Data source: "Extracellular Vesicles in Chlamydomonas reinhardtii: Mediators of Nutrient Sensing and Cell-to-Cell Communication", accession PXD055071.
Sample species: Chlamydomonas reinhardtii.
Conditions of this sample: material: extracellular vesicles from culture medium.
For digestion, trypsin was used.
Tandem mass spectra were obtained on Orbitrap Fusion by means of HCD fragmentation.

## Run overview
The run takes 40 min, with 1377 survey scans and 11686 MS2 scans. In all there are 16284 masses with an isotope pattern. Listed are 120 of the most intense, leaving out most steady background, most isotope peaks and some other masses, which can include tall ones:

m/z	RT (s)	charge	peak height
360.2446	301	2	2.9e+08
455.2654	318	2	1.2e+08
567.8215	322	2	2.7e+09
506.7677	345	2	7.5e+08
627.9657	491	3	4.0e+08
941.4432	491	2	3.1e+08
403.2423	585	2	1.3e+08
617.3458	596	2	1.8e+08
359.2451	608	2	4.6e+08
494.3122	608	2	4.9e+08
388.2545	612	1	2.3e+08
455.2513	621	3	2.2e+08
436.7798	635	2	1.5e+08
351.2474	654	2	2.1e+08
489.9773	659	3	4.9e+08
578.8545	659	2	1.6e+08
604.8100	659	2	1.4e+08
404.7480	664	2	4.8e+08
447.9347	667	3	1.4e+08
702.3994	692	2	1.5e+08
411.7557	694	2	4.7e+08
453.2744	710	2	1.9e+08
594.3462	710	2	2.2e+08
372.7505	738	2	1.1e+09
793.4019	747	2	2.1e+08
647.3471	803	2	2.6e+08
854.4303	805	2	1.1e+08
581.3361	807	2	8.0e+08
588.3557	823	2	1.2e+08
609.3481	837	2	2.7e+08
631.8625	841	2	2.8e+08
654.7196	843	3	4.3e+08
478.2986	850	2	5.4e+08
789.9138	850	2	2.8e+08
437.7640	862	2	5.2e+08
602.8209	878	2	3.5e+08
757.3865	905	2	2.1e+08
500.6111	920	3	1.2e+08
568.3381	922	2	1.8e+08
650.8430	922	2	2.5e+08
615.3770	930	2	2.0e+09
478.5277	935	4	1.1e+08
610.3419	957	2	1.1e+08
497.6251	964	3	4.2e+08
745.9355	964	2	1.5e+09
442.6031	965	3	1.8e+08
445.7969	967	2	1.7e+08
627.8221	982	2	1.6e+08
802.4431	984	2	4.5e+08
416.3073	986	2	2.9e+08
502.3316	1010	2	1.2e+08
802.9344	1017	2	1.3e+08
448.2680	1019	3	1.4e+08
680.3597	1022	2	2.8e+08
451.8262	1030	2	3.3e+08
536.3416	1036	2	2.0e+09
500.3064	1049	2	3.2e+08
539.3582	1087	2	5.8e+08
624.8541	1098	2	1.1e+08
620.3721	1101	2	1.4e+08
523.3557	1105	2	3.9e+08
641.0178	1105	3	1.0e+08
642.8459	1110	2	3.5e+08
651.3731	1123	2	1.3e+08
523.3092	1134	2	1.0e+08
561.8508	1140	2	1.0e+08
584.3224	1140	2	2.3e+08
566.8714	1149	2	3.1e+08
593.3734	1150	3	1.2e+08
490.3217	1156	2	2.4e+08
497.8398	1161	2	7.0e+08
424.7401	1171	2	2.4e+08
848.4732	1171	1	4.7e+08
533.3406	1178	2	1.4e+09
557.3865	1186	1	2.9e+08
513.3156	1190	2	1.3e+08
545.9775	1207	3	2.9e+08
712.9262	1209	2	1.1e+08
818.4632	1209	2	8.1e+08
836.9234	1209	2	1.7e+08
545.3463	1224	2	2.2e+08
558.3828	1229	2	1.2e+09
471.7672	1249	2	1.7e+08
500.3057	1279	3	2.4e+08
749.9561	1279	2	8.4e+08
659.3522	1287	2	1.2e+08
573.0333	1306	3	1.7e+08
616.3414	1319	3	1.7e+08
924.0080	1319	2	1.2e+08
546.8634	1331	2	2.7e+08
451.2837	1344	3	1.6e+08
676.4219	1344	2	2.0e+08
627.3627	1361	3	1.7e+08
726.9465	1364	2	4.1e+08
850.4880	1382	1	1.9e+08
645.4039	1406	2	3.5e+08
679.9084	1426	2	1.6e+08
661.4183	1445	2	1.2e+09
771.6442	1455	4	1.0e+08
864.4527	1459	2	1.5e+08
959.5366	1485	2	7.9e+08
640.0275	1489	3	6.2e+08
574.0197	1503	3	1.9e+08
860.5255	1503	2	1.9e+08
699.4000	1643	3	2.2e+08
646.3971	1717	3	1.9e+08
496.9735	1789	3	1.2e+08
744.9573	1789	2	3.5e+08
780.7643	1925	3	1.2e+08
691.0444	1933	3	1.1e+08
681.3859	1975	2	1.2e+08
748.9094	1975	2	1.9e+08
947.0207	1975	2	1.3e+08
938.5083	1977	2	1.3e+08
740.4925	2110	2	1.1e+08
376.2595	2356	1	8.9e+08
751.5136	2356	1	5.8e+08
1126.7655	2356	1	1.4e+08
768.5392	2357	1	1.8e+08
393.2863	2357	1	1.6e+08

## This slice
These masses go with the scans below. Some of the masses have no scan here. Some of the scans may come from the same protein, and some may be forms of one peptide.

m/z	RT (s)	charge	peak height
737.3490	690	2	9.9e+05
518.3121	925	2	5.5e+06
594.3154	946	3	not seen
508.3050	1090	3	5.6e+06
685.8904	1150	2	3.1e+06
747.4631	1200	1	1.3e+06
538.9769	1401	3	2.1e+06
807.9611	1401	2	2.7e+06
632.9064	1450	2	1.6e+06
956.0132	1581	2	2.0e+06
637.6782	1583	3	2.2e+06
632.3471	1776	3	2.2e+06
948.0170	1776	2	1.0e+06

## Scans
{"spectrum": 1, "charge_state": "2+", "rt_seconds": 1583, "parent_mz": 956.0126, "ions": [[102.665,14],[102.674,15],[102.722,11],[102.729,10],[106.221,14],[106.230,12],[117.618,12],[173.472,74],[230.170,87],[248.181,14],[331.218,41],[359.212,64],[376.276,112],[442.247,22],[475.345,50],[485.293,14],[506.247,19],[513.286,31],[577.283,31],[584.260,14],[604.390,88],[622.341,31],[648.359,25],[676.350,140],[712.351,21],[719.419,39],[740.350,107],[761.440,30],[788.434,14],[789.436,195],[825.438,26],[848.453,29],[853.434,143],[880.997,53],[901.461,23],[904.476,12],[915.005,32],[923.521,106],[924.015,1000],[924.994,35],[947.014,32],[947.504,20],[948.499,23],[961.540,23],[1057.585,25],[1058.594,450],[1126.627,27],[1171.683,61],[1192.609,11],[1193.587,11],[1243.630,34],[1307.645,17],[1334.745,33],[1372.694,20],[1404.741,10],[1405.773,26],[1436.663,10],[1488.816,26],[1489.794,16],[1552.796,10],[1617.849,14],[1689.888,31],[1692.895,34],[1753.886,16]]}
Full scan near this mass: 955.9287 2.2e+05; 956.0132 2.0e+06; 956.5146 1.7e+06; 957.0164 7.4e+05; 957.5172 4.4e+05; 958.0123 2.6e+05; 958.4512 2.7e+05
Explained peaks: 376.276 y1 | 475.345 y2 | 604.390 y3 | 719.419 y4 | 848.453 y5 | 961.540 y6 | 1058.594 y7 | 1171.683 y8 | 1334.745 y9 | 1405.773 y10 | 1552.796 y11 | 359.212 b1 | 506.247 b2 | 577.283 b3 | 740.350 b4 | 853.434 b5 | 1192.609 b8 | 1307.645 b9 | 1436.663 b10 | 1488.816 y11-CH4SO | 442.247 b2-CH4SO | 513.286 b3-CH4SO | 676.350 b4-CH4SO | 789.436 b5-CH4SO | 1372.694 b10-CH4SO | 331.218 a1 | 712.351 a4 | 825.438 a5 | 924.015 parent-CH4SO²⁺ | 947.014 parent-H2O²⁺ | 947.504 parent-NH3²⁺ | 584.260 internal PLEDE | 230.170 whole tag
Likeliest peptide: (tmt)-EM(ox)AYIPLEDEVK(tmt)
Match probability: 0.99
Competing matches: none found

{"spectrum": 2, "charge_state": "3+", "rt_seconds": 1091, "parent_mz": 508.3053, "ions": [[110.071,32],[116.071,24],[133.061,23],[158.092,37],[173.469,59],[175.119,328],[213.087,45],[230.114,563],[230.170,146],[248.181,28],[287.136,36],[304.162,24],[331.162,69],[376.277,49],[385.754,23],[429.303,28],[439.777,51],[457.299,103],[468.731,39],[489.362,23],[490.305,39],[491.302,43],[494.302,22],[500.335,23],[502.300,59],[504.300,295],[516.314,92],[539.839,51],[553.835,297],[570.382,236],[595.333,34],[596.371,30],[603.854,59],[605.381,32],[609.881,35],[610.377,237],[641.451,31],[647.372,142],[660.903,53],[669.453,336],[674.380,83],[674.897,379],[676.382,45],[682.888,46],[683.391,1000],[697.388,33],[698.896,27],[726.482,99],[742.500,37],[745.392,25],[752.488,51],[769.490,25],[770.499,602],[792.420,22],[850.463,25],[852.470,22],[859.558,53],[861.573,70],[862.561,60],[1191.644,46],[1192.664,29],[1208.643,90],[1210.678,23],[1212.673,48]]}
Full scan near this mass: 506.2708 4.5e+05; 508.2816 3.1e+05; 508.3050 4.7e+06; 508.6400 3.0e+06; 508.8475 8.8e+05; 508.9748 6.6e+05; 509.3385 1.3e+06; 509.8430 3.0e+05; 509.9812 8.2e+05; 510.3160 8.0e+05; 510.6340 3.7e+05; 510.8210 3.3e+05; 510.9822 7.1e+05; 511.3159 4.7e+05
Explained peaks: 175.119 y1 | 304.162 y2 | 516.314 y4 | 792.420 y6 | 603.854 y8²⁺ | 439.777 b4²⁺ | 504.300 b5²⁺ | 553.835 b6²⁺ | 610.377 b7²⁺ | 674.897 b8²⁺ | 158.092 y1-NH3 | 287.136 y2-NH3 | 502.300 parent-H2O³⁺ | 230.170 whole tag
Likeliest peptide: (tmt)-SGK(tmt)FEVLER
Match probability: 0.99
Competing matches: none found

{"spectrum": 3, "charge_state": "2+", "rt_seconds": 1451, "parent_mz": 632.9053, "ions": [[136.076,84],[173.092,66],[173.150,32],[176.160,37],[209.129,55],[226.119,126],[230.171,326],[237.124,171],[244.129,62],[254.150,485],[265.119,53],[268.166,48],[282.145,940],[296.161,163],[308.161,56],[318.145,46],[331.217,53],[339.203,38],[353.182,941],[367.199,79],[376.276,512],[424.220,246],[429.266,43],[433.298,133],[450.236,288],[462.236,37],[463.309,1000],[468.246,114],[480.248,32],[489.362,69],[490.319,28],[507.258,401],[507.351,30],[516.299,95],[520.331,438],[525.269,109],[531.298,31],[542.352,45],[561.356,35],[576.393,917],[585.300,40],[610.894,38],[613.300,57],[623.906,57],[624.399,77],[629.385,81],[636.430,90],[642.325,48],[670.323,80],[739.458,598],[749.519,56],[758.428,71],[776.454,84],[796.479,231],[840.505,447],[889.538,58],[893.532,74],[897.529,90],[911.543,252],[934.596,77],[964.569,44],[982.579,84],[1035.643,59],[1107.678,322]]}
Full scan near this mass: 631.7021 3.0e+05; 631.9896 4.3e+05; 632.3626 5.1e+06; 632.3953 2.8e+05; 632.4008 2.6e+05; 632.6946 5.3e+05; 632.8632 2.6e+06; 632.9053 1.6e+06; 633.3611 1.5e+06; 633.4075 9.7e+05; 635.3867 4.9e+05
Explained peaks: 376.276 y1 | 489.362 y2 | 636.430 y3 | 749.519 y4 | 934.596 y6 | 331.217 b1 | 516.299 b3 | 629.385 b4 | 776.454 b5 | 889.538 b6 | 623.906 parent-H2O²⁺ | 624.399 parent-NH3²⁺ | 230.171 whole tag
Likeliest peptide: (tmt)-TGQLFLK(tmt)
Match probability: 0.90
Competing matches: none found

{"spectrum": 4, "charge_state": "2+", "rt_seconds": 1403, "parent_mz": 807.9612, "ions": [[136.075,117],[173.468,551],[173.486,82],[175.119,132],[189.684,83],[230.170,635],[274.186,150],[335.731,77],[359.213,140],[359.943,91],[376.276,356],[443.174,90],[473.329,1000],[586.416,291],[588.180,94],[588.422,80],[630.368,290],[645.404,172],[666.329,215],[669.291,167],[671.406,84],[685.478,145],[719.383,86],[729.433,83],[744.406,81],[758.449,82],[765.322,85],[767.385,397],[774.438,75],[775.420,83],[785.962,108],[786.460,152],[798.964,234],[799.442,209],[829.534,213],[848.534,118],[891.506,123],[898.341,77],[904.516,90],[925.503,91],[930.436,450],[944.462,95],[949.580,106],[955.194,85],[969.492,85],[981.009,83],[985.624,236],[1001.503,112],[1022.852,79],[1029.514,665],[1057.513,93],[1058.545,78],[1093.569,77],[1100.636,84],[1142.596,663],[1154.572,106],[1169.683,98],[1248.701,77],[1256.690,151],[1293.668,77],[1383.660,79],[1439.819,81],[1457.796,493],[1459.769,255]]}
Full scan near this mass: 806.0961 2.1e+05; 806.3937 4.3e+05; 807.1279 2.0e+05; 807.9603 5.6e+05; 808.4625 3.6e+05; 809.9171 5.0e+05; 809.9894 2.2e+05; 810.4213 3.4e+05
Explained peaks: 376.276 y1 | 473.329 y2 | 586.416 y3 | 685.478 y4 | 848.534 y5 | 949.580 y6 | 1169.683 y8 | 1256.690 y9 | 359.213 b1 | 666.329 b4 | 767.385 b5 | 930.436 b6 | 1029.514 b7 | 1142.596 b8 | 798.964 parent-H2O²⁺ | 799.442 parent-NH3²⁺ | 136.075 imm. Y | 230.170 whole tag
Likeliest peptide: (tmt)-ESGYTYVLPK(tmt)
Match probability: 0.99
Competing matches: none found

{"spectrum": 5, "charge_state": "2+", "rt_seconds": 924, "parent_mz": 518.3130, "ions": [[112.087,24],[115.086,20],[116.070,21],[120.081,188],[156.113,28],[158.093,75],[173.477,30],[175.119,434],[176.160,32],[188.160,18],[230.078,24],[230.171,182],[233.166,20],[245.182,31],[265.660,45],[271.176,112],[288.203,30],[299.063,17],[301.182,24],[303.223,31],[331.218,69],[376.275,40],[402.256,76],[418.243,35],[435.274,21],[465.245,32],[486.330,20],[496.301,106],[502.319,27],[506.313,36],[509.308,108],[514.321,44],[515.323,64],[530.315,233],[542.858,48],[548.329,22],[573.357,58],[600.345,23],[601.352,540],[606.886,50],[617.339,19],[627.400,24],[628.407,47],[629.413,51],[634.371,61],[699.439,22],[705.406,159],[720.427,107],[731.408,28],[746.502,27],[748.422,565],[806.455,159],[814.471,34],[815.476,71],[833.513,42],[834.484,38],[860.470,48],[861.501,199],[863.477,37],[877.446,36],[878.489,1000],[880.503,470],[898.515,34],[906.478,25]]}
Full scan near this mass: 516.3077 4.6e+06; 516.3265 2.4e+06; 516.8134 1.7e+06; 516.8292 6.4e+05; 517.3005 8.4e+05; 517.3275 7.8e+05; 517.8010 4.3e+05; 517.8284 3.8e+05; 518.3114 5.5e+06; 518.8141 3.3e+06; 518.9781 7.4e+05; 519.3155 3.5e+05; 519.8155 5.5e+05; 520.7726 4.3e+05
Explained peaks: 175.119 y1 | 288.203 y2 | 435.274 y3 | 506.313 y4 | 634.371 y5 | 705.406 y6 | 331.218 b1 | 402.256 b2 | 530.315 b3 | 601.352 b4 | 748.422 b5 | 861.501 b6 | 158.093 y1-NH3 | 271.176 y2-NH3 | 418.243 y3-NH3 | 617.339 y5-NH3 | 303.223 a1 | 502.319 a3 | 573.357 a4 | 720.427 a5 | 833.513 a6 | 509.308 parent-H2O²⁺ | 112.087 imm. R-NH3 | 120.081 imm. F | 230.171 whole tag
Likeliest peptide: (tmt)-TAQAFLR
Match probability: 0.99
Competing matches: none found

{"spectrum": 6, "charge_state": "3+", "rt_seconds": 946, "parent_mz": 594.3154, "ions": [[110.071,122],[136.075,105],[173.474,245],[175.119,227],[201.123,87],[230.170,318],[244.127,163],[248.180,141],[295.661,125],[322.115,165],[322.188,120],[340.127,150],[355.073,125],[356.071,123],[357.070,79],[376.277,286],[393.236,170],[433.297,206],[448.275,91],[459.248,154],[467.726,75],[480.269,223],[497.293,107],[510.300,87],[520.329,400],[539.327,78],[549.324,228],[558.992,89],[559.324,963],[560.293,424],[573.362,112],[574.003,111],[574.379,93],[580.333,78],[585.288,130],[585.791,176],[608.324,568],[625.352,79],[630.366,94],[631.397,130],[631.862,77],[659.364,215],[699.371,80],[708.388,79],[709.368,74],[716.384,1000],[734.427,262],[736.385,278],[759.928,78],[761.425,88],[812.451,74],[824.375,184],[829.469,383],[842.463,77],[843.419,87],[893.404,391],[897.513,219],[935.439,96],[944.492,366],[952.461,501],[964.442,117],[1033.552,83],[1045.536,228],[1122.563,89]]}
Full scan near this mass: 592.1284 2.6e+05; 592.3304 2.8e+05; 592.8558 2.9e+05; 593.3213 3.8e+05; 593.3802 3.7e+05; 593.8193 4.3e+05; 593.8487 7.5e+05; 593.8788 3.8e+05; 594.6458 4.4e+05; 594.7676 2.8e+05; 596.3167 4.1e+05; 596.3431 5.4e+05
Explained peaks: 175.119 y1 | 322.188 y2 | 459.248 y3 | 560.293 y4 | 659.364 y5 | 716.384 y6 | 829.469 y7 | 944.492 y8 | 1045.536 y9 | 393.236 b1 | 480.269 b2 | 608.324 b3 | 736.385 b4 | 952.461 b6 | 1122.563 b8 | 812.451 y7-NH3 | 935.439 b6-NH3 | 580.333 a3 | 708.388 a4 | 201.123 internal VT | 110.071 imm. H | 136.075 imm. Y | 230.170 whole tag
Likeliest peptide: (tmt)-YSQQTDLGVTHFR
Match probability: 0.90
Competing matches: none found

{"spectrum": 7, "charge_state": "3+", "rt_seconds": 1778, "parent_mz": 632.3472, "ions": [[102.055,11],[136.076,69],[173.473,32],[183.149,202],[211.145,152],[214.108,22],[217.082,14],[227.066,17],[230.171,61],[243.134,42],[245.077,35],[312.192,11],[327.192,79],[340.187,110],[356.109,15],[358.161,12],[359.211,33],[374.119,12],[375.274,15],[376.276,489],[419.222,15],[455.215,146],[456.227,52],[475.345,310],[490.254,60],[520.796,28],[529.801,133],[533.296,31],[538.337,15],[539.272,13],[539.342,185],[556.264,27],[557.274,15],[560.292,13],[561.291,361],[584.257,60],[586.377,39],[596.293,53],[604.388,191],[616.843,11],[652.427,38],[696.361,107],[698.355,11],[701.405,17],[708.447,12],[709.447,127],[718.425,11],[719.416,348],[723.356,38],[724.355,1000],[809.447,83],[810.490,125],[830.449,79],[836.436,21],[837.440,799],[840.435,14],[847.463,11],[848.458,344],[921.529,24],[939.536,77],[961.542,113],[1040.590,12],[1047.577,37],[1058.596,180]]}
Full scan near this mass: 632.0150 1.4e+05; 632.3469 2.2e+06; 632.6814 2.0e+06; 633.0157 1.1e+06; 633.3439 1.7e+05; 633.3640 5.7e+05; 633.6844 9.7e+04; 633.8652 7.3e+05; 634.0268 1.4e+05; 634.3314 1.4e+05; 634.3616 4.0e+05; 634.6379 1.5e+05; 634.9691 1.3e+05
Compared with scan 1, the neutral mass is about 15.99 Da lighter. Shared peaks include scan 1's b1, y1, y2, y3, y4, y5, y6 and y7. Moved by the same mass: that scan's b2 to 490.254, b3 to 561.291, b4 to 724.355, b5 to 837.440.
Explained peaks: 376.276 y1 | 475.345 y2 | 604.388 y3 | 719.416 y4 | 848.458 y5 | 961.542 y6 | 1058.596 y7 | 529.801 y7²⁺ | 359.211 b1 | 490.254 b2 | 561.291 b3 | 724.355 b4 | 837.440 b5 | 1047.577 b7 | 586.377 y3-H2O | 701.405 y4-H2O | 830.449 y5-H2O | 1040.590 y7-H2O | 520.796 y7-H2O²⁺ | 533.296 a3 | 696.361 a4 | 809.447 a5 | 183.149 internal IP-CO | 211.145 internal IP | 217.082 internal ED-CO | 227.066 internal ED-H2O | 243.134 internal LE | 245.077 internal ED | 340.187 internal PLE | 356.109 internal EDE-H2O | 358.161 internal LED | 374.119 internal EDE | 455.215 internal PLED | 584.257 internal PLEDE | 102.055 imm. E | 136.076 imm. Y | 230.171 whole tag
Likeliest peptide: (tmt)-EMAYIPLEDEVK(tmt)
Match probability: 0.99
Competing matches: none found

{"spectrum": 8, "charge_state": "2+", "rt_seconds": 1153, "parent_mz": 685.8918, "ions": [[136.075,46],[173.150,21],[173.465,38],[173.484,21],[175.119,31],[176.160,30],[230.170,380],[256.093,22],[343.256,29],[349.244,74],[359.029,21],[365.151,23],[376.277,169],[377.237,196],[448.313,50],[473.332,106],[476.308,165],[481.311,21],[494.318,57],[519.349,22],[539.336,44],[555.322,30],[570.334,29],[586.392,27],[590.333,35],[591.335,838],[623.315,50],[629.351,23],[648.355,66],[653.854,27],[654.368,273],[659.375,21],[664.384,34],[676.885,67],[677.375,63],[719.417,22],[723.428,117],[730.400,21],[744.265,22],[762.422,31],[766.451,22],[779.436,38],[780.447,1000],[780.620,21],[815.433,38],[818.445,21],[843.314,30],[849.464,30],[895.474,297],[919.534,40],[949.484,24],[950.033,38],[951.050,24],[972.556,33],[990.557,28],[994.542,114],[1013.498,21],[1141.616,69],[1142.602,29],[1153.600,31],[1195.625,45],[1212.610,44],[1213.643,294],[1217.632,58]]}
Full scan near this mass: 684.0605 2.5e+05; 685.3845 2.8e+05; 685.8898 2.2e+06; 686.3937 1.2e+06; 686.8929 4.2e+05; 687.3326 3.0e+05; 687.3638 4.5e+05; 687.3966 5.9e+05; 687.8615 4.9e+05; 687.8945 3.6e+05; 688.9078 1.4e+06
Explained peaks: 376.277 y1 | 539.336 y2 | 723.428 y4 | 780.447 y5 | 895.474 y6 | 994.542 y7 | 377.237 b1 | 476.308 b2 | 591.335 b3 | 648.355 b4 | 349.244 a1 | 448.313 a2 | 676.885 parent-H2O²⁺ | 677.375 parent-NH3²⁺ | 136.075 imm. Y | 230.170 whole tag
Likeliest peptide: (tmt)-FVN(deam)GPSYK(tmt)
Match probability: 0.99
Competing matches: none found

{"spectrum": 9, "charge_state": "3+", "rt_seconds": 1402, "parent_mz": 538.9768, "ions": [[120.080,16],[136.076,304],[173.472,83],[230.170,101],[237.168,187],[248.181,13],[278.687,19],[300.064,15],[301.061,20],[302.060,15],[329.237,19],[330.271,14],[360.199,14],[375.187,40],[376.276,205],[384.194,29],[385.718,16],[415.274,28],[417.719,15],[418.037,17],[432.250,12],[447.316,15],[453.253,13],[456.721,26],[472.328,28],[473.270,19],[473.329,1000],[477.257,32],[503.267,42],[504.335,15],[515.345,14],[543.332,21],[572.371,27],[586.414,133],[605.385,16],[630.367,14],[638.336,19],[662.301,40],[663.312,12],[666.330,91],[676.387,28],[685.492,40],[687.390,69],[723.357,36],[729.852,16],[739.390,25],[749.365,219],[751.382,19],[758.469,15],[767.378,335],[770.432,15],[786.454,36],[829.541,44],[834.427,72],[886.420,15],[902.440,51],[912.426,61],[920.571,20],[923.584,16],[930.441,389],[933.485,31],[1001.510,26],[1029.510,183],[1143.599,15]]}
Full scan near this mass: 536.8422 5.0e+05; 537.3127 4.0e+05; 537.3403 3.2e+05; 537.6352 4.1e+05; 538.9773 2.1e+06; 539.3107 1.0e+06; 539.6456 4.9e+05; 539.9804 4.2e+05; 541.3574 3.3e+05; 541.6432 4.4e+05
Same neutral mass as scan 4, in a different charge state and at about the same time. Recurring here: that scan's b4, b5, b6, b7, y1, y2 and y3.
Explained peaks: 376.276 y1 | 473.329 y2 | 237.168 y2²⁺ | 586.414 y3 | 503.267 b3 | 666.330 b4 | 767.378 b5 | 930.441 b6 | 1029.510 b7 | 749.365 b5-H2O | 912.426 b6-H2O | 638.336 a4 | 1001.510 a7 | 136.076 imm. Y | 230.170 whole tag
Likeliest peptide: (tmt)-ESGYTYVLPK(tmt)
Match probability: 0.99
Competing matches: none found

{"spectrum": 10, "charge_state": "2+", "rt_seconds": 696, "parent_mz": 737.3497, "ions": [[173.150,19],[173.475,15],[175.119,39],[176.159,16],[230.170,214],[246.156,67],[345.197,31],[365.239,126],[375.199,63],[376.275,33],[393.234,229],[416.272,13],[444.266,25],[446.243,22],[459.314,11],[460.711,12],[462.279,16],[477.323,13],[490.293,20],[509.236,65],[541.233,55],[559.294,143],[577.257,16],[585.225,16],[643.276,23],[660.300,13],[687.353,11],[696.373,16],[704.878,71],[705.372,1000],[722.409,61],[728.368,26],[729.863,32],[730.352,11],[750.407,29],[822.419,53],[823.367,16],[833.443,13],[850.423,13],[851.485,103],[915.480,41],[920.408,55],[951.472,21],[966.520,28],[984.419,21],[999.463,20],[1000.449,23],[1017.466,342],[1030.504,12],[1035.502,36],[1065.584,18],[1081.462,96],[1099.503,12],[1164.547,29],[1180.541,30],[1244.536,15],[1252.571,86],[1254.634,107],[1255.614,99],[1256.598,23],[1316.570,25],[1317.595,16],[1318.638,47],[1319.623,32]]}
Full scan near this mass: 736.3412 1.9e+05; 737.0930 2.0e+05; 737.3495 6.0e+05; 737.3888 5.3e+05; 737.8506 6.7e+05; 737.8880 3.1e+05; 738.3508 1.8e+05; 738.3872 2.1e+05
Explained peaks: 175.119 y1 | 246.156 y2 | 375.199 y3 | 577.257 y5 | 984.419 y8 | 1081.462 y9 | 541.233 y9²⁺ | 393.234 b1 | 490.293 b2 | 750.407 b4 | 1099.503 b7 | 660.300 y6-CH4SO | 920.408 y8-CH4SO | 1017.466 y9-CH4SO | 509.236 y9-CH4SO²⁺ | 833.443 b5-CH4SO | 1035.502 b7-CH4SO | 1164.547 b8-CH4SO | 365.239 a1 | 722.409 a4 | 230.170 whole tag
Likeliest peptide: (tmt)-YPPYM(ox)SDEAR
Match probability: 0.99
Competing matches: none found

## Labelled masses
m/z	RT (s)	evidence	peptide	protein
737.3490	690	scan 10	(tmt)-YPPYM(ox)SDEAR	cGMP-dependent protein kinase (A8JDQ7)
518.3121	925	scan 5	(tmt)-TAQAFLR	MPN domain-containing protein (A0A2K3E5Q8)
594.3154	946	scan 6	(tmt)-YSQQTDLGVTHFR	MPN domain-containing protein (A0A2K3E5Q8)
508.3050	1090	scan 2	(tmt)-SGK(tmt)FEVLER	cGMP-dependent protein kinase (A8JDQ7)
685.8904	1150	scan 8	(tmt)-FVN(deam)GPSYK(tmt)	MPN domain-containing protein (A0A2K3E5Q8)
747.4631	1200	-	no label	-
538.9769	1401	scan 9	(tmt)-ESGYTYVLPK(tmt)	MPN domain-containing protein (A0A2K3E5Q8)
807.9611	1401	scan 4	(tmt)-ESGYTYVLPK(tmt)	MPN domain-containing protein (A0A2K3E5Q8)
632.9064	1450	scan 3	(tmt)-TGQLFLK(tmt)	MPN domain-containing protein (A0A2K3E5Q8)
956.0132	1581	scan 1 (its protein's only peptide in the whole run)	(tmt)-EM(ox)AYIPLEDEVK(tmt)	ADP,ATP carrier protein (A8JID6) (rests on one peptide)
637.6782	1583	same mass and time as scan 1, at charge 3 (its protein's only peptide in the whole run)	(tmt)-EM(ox)AYIPLEDEVK(tmt)	ADP,ATP carrier protein (A8JID6) (rests on one peptide)
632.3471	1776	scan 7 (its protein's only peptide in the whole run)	(tmt)-EMAYIPLEDEVK(tmt)	ADP,ATP carrier protein (A8JID6) (rests on one peptide)
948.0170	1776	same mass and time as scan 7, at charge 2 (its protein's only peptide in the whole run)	(tmt)-EMAYIPLEDEVK(tmt)	ADP,ATP carrier protein (A8JID6) (rests on one peptide)

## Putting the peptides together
- Scans 2 and 10: 2 peptides of cGMP-dependent protein kinase (CHLRE_12g493250v5, A8JDQ7). These scans cover residues 116-124 and 620-629 of its 720 residues.
- Scans 3, 4, 5, 6, 8 and 9: 5 peptides of MPN domain-containing protein (CHLRE_01g016050v5, A0A2K3E5Q8). These scans cover residues 277-284, 1289-1295, 1406-1418, 1878-1884 and 2163-2172 of its 2398 residues.